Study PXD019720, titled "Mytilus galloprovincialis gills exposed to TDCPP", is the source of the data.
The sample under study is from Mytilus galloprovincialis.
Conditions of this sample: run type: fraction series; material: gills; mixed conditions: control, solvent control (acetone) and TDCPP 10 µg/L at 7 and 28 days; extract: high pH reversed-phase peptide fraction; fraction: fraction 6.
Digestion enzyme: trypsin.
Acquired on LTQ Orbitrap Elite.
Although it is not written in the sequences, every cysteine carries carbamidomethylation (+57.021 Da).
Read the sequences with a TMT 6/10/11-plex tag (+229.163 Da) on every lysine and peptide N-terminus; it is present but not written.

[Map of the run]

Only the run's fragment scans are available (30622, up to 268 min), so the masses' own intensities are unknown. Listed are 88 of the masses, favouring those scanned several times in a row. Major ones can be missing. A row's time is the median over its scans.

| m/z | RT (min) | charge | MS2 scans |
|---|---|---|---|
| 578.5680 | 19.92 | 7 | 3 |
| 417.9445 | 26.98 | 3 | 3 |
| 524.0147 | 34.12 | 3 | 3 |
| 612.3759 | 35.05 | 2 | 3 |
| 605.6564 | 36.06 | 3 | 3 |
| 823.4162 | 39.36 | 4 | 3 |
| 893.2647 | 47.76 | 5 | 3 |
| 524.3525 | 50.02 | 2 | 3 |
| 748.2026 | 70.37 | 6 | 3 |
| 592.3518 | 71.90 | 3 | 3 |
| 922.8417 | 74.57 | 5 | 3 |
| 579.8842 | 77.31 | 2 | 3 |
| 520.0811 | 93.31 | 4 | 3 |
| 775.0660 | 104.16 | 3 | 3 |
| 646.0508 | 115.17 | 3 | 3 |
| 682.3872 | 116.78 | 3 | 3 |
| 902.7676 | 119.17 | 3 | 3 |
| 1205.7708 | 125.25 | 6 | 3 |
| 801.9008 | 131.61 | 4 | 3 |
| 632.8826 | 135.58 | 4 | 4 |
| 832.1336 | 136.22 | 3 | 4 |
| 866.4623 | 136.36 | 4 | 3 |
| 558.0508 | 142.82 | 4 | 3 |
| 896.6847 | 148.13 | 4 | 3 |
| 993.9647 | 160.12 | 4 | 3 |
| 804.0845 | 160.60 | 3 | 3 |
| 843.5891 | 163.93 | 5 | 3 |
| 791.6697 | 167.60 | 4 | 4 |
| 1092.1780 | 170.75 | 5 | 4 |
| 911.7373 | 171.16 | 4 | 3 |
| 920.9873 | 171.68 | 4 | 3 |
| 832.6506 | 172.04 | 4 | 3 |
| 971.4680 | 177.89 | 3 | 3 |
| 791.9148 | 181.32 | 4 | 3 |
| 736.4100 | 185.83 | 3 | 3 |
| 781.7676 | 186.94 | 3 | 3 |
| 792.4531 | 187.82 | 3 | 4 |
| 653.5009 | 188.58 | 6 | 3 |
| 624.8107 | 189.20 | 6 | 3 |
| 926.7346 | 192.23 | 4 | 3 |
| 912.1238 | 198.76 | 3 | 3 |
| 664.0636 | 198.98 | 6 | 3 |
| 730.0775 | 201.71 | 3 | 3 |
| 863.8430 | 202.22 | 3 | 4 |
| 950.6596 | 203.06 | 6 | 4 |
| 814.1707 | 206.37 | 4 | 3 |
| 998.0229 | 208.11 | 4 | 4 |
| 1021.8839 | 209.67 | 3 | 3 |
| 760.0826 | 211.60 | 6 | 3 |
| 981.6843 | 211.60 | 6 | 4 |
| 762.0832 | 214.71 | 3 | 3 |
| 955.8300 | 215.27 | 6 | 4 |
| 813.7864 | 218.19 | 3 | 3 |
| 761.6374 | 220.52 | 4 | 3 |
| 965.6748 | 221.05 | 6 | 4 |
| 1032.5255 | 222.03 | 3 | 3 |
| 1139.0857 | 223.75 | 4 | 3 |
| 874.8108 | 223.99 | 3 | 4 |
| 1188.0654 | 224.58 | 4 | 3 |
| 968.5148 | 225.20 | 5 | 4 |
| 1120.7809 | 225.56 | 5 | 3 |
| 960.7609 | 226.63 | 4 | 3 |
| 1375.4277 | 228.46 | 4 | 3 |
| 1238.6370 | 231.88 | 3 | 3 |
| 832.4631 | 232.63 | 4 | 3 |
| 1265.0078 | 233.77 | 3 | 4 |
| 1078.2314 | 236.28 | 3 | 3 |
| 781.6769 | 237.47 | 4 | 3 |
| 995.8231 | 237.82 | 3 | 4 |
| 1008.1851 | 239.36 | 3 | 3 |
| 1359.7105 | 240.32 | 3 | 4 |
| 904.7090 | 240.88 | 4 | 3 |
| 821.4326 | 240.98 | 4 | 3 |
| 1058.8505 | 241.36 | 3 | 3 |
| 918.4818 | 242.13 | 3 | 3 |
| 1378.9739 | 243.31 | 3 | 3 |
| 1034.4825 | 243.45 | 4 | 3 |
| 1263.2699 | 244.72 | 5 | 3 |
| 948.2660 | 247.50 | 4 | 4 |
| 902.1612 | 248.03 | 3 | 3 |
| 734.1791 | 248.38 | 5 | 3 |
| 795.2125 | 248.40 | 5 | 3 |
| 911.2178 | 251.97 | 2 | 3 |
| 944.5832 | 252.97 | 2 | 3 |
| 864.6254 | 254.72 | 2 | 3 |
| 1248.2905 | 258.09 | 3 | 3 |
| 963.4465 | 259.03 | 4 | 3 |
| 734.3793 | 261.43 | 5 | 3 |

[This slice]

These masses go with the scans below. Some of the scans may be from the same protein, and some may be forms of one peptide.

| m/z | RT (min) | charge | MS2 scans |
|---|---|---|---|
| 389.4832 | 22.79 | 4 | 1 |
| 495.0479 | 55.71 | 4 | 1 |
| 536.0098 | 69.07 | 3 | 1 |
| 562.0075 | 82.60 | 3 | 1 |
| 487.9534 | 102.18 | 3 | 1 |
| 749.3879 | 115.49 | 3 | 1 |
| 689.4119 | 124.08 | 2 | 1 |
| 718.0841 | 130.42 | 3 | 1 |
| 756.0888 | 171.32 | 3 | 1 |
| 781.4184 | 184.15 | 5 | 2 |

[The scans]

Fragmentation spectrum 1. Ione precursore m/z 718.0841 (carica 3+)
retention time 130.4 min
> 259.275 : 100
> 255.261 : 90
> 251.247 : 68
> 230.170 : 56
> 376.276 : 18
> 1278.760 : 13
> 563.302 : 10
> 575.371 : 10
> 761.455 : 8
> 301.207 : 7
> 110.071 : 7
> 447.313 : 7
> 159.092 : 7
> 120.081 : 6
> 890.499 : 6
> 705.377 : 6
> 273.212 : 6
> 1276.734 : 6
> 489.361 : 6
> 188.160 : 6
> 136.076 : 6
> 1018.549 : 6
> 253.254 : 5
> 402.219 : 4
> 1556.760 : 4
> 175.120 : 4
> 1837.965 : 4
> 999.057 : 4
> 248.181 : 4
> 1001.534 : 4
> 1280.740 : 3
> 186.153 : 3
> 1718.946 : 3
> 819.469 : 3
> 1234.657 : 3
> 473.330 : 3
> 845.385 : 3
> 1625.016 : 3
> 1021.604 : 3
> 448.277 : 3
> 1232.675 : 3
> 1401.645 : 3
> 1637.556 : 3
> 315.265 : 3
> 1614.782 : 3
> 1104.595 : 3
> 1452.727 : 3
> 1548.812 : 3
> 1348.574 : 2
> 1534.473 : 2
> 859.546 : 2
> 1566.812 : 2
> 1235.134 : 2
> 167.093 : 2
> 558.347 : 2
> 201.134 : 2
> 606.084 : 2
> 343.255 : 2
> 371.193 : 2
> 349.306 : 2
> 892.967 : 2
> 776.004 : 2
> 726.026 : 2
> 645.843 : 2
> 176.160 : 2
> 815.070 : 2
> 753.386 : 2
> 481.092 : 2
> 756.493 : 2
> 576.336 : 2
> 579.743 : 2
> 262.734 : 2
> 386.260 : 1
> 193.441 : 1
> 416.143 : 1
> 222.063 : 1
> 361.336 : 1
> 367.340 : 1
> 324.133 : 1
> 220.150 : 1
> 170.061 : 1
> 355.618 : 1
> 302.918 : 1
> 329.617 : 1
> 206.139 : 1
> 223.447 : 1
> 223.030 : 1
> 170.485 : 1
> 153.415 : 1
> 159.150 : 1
Fragment annotation: 120.081 F immonium, 159.092 W immonium, 230.170 intact tag, 273.212 a1+, 301.207 b1+, 376.276 y1+, 447.313 y2+, 448.277 b2+, 558.347 y3-NH3+, 563.302 b3+, 575.371 y3+, 761.455 y4+, 890.499 y5+, 1001.534 y6-NH3+, 1018.549 y6+, 1021.604 b5+, 1232.675 y8+
Putative peptide: AFDKTIQEWQAK
Reliability: 0.99
Protein: Myosin heavy chain (MHC, Q9U0S7)

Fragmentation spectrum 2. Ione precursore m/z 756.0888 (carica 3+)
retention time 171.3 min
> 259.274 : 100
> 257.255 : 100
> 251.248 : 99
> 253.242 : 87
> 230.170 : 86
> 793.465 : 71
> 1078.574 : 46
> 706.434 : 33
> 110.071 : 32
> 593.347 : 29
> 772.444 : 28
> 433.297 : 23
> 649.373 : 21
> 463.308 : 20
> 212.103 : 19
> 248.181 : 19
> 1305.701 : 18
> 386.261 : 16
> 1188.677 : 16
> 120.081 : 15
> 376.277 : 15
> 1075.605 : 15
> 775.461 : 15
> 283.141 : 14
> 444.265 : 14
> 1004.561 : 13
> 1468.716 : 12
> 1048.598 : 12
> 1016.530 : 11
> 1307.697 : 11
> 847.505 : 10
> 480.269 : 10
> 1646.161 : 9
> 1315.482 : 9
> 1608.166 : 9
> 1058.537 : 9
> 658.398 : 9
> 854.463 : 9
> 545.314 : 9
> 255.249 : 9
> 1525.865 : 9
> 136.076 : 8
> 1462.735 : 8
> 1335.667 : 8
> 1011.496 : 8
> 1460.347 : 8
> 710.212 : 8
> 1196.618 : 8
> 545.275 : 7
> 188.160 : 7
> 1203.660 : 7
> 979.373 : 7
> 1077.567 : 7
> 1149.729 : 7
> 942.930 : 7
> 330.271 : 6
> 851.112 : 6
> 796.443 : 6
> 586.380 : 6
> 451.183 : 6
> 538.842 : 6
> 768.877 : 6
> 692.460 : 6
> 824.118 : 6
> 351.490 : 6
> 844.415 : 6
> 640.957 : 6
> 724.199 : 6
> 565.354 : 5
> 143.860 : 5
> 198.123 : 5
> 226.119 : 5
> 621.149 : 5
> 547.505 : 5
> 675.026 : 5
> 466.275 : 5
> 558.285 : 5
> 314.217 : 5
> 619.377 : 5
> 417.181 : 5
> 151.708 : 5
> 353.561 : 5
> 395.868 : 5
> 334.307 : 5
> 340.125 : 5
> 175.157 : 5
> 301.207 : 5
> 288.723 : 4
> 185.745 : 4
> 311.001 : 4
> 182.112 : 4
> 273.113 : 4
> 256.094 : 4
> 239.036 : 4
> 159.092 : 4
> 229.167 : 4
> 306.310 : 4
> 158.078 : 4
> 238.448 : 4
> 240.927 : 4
Fragment annotation: 120.081 F immonium, 136.076 Y immonium, 230.170 intact tag, 283.141 int. PNA, 376.277 y1+, 433.297 y2+, 480.269 b2+, 565.354 a3+, 593.347 b3+, 649.373 y4+, 706.434 b4+, 775.461 b5-H2O+, 793.465 b5+, 796.443 y5+, 1004.561 b7+, 1075.605 b8+, 1078.574 y8+, 1188.677 b9+
Putative peptide: YSILSPNAIPQGFTDGK
Reliability: 0.99
Protein: Myosin heavy chain (MHC, Q9U0S7)

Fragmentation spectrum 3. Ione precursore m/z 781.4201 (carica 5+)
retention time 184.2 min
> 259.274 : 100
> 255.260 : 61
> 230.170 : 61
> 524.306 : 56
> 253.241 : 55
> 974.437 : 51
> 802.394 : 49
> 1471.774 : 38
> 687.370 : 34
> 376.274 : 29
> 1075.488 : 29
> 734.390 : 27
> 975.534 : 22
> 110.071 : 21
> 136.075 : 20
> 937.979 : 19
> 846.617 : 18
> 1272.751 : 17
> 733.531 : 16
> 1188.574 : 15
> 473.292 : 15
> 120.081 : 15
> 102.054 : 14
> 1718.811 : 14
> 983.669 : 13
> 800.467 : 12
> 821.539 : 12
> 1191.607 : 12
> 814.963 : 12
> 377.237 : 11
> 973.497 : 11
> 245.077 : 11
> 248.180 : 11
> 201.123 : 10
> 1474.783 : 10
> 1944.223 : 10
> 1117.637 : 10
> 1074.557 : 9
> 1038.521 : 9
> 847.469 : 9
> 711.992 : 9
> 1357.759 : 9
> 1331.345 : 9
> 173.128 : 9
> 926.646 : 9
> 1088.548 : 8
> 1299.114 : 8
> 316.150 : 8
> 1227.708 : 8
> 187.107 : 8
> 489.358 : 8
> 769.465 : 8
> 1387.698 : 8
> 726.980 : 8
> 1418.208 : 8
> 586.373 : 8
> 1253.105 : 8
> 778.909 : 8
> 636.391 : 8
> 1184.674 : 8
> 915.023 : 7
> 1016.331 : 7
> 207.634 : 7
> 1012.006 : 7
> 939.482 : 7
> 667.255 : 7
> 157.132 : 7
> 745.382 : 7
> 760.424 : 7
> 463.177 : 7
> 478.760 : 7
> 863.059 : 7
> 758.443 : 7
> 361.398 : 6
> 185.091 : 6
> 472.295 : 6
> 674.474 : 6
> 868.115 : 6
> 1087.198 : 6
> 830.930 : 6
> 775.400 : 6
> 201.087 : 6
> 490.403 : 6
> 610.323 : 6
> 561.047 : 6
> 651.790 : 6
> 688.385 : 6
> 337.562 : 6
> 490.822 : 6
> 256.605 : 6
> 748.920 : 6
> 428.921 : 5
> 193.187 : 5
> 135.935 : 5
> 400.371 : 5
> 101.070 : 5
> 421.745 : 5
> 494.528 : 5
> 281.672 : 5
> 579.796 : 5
Fragment annotation: 101.070 Q immonium, 102.054 E immonium, 110.071 H immonium, 120.081 F immonium, 136.075 Y immonium, 230.170 intact tag, 316.150 int. TVD, 376.274 y1+, 377.237 b1+, 524.306 b2+, 586.373 int. LKD, 636.391 y6++, 687.370 b3+, 733.531 y2+, 802.394 b4+, 814.963 y9++, 830.930 b10++, 846.617 y3+, 915.023 y11++, 937.979 b12++, 973.497 b13++, 974.437 b6+, 983.669 y4+, 1075.488 b7+, 1088.548 b15++, 1188.574 b8+
Putative peptide: FFYDGDTLKDVDAETVDELCQHLKK
Reliability: 0.99
Protein: Uncharacterized protein (MGAL_10B007154, A0A8B6E653)

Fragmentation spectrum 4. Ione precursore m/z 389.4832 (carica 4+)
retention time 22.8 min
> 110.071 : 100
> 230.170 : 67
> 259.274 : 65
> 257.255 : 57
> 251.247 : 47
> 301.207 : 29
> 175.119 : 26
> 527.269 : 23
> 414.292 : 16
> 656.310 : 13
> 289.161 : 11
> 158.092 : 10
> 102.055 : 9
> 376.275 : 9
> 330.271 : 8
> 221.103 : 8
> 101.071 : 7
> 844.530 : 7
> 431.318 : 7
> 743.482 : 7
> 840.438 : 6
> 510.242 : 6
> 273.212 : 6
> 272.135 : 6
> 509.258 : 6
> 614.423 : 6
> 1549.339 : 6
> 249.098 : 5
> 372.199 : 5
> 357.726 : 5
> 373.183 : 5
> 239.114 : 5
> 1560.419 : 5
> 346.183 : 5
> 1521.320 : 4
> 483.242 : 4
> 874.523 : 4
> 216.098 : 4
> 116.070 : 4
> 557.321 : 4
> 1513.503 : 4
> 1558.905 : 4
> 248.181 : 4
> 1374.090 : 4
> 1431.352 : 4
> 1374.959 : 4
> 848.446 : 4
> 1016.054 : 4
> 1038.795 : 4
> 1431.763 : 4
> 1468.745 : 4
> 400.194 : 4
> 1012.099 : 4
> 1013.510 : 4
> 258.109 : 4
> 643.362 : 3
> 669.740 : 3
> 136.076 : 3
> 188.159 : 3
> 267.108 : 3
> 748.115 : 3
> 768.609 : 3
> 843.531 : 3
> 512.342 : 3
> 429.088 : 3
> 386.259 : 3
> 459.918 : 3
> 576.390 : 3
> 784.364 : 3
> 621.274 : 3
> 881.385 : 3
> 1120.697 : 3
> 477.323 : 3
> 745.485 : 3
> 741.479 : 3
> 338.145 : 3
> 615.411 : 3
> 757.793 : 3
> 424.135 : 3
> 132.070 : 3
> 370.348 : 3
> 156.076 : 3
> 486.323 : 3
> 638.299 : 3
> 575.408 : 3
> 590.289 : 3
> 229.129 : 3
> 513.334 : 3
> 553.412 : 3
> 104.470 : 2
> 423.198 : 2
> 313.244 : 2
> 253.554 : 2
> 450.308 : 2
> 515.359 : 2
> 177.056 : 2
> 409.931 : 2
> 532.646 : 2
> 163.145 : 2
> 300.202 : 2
Fragment annotation: 101.071 Q immonium, 102.055 E immonium, 110.071 H immonium, 158.092 y1-NH3+, 175.119 y1+, 230.170 intact tag, 272.135 y2-NH3+, 273.212 a1+, 289.161 y2+, 301.207 b1+, 372.199 y3-H2O+, 373.183 y3-NH3+, 414.292 b2+, 450.308 b4++, 509.258 y4-H2O+, 510.242 y4-NH3+, 527.269 y4+, 638.299 y5-H2O+, 656.310 y5+, 784.364 y6+
Putative peptide: ALKQEHTNR
Reliability: 0.99
Protein: Transcriptional repressor p66 coiled-coil MBD2-interaction domain-containing protein (MGAL_10B093182, A0A8B6DHK7)

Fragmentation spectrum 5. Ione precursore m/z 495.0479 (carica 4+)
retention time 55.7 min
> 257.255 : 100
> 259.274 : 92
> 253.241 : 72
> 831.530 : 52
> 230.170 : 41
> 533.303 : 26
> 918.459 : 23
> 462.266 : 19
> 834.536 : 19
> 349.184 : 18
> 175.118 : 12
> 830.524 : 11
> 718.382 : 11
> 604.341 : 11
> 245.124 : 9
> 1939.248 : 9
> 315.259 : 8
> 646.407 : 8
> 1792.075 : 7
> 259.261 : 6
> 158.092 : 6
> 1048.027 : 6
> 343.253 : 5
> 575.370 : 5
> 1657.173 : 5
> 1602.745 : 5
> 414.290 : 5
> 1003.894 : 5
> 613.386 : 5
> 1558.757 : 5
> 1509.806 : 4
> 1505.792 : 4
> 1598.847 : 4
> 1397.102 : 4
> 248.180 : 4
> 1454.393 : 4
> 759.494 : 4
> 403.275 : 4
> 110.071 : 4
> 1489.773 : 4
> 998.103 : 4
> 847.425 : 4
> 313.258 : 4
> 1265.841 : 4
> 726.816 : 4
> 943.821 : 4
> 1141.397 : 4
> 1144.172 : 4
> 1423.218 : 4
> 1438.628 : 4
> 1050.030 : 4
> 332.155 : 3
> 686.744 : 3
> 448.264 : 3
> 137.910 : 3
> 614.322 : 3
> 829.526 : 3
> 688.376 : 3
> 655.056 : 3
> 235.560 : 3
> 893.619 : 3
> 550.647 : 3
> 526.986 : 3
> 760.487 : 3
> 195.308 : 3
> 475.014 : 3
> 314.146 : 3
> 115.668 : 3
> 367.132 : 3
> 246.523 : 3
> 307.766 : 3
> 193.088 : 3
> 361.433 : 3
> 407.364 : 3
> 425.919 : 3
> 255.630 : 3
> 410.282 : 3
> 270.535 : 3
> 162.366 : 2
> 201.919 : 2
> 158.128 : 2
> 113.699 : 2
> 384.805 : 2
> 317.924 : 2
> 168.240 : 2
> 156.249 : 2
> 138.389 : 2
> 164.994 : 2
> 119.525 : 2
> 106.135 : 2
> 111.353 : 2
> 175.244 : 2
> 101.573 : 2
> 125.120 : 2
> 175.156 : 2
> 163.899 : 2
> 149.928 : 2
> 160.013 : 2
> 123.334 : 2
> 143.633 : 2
Fragment annotation: 158.092 y1-NH3+, 175.118 y1+, 230.170 intact tag, 245.124 y2-NH3+, 332.155 y3-NH3+, 349.184 y3+, 462.266 y4+, 533.303 y5+, 604.341 y6+, 718.382 y7+, 847.425 y8+, 918.459 y9+
Putative peptide: KKDAENAALSSR
Reliability: 0.99
Protein: Myosin heavy chain (MHC, Q9U0S7)

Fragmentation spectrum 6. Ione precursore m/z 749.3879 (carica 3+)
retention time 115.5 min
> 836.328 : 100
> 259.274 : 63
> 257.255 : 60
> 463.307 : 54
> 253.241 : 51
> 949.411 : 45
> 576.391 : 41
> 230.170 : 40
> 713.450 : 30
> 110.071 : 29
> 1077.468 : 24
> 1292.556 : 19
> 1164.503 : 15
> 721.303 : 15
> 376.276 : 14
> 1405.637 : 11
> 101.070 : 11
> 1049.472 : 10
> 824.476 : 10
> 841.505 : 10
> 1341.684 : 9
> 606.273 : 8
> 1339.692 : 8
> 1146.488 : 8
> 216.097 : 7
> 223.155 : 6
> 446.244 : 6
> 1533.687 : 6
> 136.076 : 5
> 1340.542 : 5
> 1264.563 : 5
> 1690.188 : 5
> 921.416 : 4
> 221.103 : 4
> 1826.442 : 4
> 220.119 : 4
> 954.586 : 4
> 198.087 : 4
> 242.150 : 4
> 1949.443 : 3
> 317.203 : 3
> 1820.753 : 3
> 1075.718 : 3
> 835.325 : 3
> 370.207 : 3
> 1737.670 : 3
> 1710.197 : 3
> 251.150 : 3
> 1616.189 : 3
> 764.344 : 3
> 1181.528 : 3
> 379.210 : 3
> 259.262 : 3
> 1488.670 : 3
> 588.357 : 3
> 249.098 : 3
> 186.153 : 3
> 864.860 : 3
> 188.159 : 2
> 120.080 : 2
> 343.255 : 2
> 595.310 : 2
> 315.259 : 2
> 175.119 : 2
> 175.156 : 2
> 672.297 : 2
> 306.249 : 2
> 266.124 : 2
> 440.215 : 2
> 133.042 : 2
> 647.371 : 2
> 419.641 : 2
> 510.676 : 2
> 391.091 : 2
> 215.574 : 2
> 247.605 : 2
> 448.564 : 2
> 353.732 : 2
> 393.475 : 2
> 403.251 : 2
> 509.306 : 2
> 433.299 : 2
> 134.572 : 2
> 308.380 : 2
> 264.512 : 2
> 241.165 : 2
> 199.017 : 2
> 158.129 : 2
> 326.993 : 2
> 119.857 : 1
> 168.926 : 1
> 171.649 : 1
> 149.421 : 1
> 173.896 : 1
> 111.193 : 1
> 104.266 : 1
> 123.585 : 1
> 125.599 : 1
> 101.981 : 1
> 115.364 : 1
Fragment annotation: 101.070 Q immonium, 110.071 H immonium, 133.042 C(cam) immonium, 198.087 int. QS-H2O, 216.097 int. QS, 223.155 y2-H2O++, 230.170 intact tag, 242.150 int. LQ, 251.150 int. HI, 266.124 int. QH, 317.203 b1+, 370.207 int. QLQ, 376.276 y1+, 379.210 int. LQH, 391.091 int. CDD, 446.244 b2+, 463.307 y2+, 576.391 y3+, 606.273 b3+, 713.450 y4+, 721.303 b4+, 824.476 y5-NH3+, 836.328 b5+, 841.505 y5+, 921.416 a6+, 949.411 b6+, 954.586 y6+, 1049.472 a7+, 1077.468 b7+, 1146.488 b8-H2O+, 1164.503 b8+, 1264.563 a9+, 1292.556 b9+, 1405.637 b10+, 1533.687 b11+
Putative peptide: SECDDLQSQLQHISK
Reliability: 0.99
Protein: Myosin heavy chain (MHC, Q9U0S7)

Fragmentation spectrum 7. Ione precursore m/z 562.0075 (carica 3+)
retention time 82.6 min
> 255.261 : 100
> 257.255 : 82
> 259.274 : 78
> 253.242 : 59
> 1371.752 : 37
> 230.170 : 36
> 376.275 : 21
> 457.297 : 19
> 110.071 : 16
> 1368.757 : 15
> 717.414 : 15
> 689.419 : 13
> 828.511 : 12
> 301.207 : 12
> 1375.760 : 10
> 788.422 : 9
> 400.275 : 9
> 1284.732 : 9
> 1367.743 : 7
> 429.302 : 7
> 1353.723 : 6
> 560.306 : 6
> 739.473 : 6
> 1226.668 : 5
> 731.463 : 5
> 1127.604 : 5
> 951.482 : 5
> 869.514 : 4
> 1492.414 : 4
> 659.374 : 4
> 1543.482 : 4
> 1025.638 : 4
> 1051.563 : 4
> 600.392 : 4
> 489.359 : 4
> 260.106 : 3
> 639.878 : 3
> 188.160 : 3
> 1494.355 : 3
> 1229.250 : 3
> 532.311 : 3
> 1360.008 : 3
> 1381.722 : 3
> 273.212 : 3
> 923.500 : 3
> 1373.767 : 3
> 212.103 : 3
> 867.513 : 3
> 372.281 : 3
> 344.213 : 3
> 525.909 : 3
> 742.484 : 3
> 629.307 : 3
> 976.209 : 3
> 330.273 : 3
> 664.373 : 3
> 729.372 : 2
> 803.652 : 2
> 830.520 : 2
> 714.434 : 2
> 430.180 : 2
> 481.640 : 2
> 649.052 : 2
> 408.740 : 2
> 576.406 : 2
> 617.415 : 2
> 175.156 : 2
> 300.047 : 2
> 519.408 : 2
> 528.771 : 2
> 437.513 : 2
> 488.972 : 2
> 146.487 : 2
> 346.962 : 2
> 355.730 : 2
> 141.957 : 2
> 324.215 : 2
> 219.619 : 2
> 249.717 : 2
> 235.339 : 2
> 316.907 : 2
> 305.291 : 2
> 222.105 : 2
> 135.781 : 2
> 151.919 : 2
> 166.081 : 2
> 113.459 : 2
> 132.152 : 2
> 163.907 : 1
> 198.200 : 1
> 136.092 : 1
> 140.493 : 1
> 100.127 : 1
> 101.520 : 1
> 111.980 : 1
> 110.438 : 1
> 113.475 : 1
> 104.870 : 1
Fragment annotation: 230.170 intact tag, 273.212 a1+, 301.207 b1+, 372.281 a2+, 376.275 y1+, 400.275 b2+, 532.311 a3+, 560.306 b3+, 659.374 b4+, 788.422 b5+, 951.482 b6+, 1025.638 y4+, 1284.732 y6+
Putative peptide: AVCVEYKK
Reliability: 0.90
Protein: Uncharacterized protein (MGAL_10B007154, A0A8B6E653)
Further peaks fit a co-eluting peptide: GGIPYHPNQIK (3+), giving 344.213 b2+, 457.297 b3+, 489.359 y2+, 617.415 y3+, 717.414 b5+, 731.463 y4+, 828.511 y5+

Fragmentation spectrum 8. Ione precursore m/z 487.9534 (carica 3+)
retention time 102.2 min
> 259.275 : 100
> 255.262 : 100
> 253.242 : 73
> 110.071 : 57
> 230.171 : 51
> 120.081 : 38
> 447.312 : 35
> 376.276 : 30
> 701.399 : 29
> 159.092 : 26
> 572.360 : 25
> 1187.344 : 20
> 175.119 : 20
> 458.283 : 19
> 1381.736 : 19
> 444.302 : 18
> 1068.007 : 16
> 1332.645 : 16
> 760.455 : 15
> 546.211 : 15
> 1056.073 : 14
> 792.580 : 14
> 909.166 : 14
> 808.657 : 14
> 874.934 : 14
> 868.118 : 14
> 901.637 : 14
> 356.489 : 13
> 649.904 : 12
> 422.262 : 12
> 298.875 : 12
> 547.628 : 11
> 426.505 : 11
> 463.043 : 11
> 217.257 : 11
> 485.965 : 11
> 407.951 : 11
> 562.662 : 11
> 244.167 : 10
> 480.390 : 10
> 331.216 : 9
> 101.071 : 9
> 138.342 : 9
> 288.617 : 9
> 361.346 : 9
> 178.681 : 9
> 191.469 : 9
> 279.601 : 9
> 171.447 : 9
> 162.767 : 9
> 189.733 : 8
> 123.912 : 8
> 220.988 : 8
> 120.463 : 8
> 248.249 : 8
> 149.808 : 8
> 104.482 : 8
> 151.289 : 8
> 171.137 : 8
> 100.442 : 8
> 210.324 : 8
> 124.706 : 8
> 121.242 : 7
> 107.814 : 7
Relative to scan 1, this peptide measures about 690.39 Da lighter. Shared peaks include scan 1's y1+ and y2+. Shifted by that mass: that scan's b5+ to 331.216 (b1+ here).
Fragment annotation: 101.071 Q immonium, 159.092 W immonium, 230.171 intact tag, 331.216 b1+, 376.276 y1+, 444.302 b2+, 447.312 y2+, 572.360 b3+, 701.399 b4+
Putative peptide: TIQEWQAK
Reliability: 0.90
Protein: Myosin heavy chain (MHC, Q9U0S7)

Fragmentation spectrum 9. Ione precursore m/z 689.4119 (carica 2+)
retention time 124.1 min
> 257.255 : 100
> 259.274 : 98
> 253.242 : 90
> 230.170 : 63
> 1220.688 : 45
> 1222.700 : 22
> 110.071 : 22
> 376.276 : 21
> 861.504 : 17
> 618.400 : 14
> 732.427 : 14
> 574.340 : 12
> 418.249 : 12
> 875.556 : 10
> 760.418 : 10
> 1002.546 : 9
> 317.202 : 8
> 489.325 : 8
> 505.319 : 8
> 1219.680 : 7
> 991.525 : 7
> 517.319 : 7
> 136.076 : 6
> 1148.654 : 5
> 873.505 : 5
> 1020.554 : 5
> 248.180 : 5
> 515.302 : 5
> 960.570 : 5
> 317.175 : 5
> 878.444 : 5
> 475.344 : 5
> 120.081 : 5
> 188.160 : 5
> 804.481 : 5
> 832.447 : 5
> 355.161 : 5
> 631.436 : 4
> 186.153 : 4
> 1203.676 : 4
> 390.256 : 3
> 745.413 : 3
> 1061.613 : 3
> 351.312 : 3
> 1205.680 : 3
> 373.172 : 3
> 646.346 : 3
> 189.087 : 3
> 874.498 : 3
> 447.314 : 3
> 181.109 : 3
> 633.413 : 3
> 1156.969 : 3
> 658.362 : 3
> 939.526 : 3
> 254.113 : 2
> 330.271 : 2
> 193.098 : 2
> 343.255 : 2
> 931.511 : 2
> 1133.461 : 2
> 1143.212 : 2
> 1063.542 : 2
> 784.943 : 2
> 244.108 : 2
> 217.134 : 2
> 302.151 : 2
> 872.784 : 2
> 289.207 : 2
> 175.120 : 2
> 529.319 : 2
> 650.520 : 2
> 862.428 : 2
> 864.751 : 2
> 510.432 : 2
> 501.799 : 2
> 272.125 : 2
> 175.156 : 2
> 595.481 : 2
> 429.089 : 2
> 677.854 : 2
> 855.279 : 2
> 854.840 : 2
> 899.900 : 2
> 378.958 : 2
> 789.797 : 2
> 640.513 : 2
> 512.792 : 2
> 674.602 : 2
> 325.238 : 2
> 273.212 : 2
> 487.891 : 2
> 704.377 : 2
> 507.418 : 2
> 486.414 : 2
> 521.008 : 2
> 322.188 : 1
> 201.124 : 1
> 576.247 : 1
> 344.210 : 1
Fragment annotation: 230.170 intact tag, 289.207 a1+, 317.202 b1+, 376.276 y1+, 390.256 a2+, 418.249 b2+, 489.325 a3+, 505.319 y2+, 517.319 b3+, 574.340 b4+, 618.400 y3+, 732.427 a5+, 760.418 b5+, 804.481 y4+, 861.504 y5+, 873.505 b6+, 960.570 y6+, 1002.546 b7+, 1061.613 y7+
Putative peptide: STVGWLEK
Reliability: 0.99
Protein: Myosin heavy chain (MHC, Q9U0S7)

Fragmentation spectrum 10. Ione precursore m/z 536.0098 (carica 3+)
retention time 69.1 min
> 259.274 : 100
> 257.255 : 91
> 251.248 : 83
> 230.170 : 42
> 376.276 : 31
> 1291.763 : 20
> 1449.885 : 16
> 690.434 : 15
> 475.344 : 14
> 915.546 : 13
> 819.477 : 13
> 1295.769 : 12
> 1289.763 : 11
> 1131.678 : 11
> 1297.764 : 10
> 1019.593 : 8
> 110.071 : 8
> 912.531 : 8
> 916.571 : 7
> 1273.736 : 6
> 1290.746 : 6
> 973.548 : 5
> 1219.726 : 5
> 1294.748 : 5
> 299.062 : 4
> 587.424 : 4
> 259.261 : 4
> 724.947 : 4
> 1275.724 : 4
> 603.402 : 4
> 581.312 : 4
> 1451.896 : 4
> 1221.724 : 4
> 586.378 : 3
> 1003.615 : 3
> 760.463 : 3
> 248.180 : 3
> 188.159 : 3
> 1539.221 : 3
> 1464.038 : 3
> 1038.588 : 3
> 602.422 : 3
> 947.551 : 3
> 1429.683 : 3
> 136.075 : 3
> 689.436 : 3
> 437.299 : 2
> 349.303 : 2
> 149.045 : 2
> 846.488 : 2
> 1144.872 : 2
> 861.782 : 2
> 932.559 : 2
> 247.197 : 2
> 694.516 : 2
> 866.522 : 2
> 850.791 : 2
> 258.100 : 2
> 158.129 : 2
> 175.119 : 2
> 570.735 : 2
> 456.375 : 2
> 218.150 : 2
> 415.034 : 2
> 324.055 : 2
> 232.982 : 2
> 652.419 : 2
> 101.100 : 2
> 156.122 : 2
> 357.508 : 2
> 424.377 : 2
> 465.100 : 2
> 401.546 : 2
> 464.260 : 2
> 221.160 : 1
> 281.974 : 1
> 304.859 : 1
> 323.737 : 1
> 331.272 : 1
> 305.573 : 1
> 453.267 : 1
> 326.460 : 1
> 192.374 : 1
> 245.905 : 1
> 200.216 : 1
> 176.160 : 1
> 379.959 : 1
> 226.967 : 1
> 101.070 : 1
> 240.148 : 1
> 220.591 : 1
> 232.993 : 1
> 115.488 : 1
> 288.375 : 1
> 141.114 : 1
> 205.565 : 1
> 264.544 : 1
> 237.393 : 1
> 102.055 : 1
Fragment annotation: 101.070 Q immonium, 102.055 E immonium, 230.170 intact tag, 376.276 y1+, 475.344 y2+, 586.378 y3-NH3+, 587.424 b1+, 603.402 y3+, 690.434 y4+, 819.477 y5+, 932.559 y6+, 1003.615 b5+, 1019.593 y7+, 1131.678 b6+
Putative peptide: KSLESQVK
Reliability: 0.99
Protein: Myosin heavy chain (MHC, Q9U0S7)

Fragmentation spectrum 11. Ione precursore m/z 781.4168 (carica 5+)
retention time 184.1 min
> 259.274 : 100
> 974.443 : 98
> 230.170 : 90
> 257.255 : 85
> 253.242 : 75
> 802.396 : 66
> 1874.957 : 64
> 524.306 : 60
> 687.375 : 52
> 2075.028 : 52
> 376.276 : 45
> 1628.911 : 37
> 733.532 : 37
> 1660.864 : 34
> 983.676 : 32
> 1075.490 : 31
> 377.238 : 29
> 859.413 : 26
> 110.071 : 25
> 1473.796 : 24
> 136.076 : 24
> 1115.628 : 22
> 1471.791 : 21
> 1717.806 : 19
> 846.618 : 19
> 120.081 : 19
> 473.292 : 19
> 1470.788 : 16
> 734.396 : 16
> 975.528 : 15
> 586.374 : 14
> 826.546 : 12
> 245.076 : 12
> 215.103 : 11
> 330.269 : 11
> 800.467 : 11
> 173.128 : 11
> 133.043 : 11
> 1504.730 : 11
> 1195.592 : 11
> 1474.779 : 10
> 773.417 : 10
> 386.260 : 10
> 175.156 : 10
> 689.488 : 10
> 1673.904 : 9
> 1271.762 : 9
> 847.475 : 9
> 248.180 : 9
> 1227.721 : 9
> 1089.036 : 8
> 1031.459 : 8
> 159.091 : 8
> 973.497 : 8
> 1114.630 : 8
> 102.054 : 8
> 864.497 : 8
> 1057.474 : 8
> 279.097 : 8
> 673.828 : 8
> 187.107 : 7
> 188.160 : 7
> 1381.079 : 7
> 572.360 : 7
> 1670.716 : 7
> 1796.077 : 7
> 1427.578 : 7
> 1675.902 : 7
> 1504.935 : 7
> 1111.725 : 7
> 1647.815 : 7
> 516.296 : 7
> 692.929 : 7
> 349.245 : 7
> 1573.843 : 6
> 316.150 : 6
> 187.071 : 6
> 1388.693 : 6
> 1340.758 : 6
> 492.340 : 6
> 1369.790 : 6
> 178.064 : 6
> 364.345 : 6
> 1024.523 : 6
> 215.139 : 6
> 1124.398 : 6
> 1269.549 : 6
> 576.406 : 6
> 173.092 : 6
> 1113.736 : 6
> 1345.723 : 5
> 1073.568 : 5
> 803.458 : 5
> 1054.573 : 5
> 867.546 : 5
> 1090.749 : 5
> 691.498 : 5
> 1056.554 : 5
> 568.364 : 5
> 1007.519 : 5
The same precursor as scan 3 and at about the same time. The peaks in common include scan 3's b4+, b6+, b7+, b13++, y1+, y2+, y3+ and y4+.
Fragment annotation: 102.054 E immonium, 110.071 H immonium, 120.081 F immonium, 133.043 C(cam) immonium, 136.076 Y immonium, 187.071 int. DA, 187.107 int. DV-CO, 215.103 int. DV, 215.139 int. TL, 230.170 intact tag, 245.076 int. DE, 279.097 int. YD, 316.150 int. TVD, 349.245 a1+, 376.276 y1+, 377.238 b1+, 473.292 int. KD, 492.340 y4++, 524.306 b2+, 572.360 int. KDV, 586.374 int. LKD, 687.375 b3+, 692.929 y7++, 733.532 y2+, 773.417 b9++, 802.396 b4+, 846.618 y3+, 859.413 b5+, 864.497 y10++, 973.497 b13++, 974.443 b6+, 983.676 y4+, 1057.474 b7-H2O+, 1075.490 b7+, 1111.725 y5+, 1195.592 b17++, 1271.762 y6+, 1628.911 y9+, 1660.864 b10+, 1874.957 b12+, 2075.028 b14+
Putative peptide: FFYDGDTLKDVDAETVDELCQHLKK
Reliability: 0.99
Protein: Uncharacterized protein (MGAL_10B007154, A0A8B6E653)

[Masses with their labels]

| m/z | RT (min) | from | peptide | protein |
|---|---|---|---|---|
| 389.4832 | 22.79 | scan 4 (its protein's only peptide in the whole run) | ALKQEHTNR | Transcriptional repressor p66 coiled-coil MBD2-interaction domain-containing protein (A0A8B6DHK7) (rests on one peptide) |
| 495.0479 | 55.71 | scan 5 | KKDAENAALSSR | MHC |
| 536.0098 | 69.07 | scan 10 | KSLESQVK | MHC |
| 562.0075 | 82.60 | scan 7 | AVCVEYKK | Uncharacterized protein (A0A8B6E653) |
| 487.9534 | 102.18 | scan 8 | TIQEWQAK | MHC |
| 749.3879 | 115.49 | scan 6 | SECDDLQSQLQHISK | MHC |
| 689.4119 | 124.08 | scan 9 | STVGWLEK | MHC |
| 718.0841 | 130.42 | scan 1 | AFDKTIQEWQAK | MHC |
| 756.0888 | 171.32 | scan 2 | YSILSPNAIPQGFTDGK | MHC |
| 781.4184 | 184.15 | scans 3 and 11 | FFYDGDTLKDVDAETVDELCQHLKK | Uncharacterized protein (A0A8B6E653) |

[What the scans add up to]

- Scans 1, 2, 5, 6, 8, 9 and 10: 7 peptides of Myosin heavy chain (MHC, Q9U0S7). These scans cover residues 357-364, 487-503, 846-857, 990-1004, 1212-1223 and 1548-1555 of its 1705 residues.
- Scans 3, 7 and 11: 2 peptides of Uncharacterized protein (MGAL_10B007154, A0A8B6E653). These scans cover residues 41-65 and 91-98 of its 179 residues.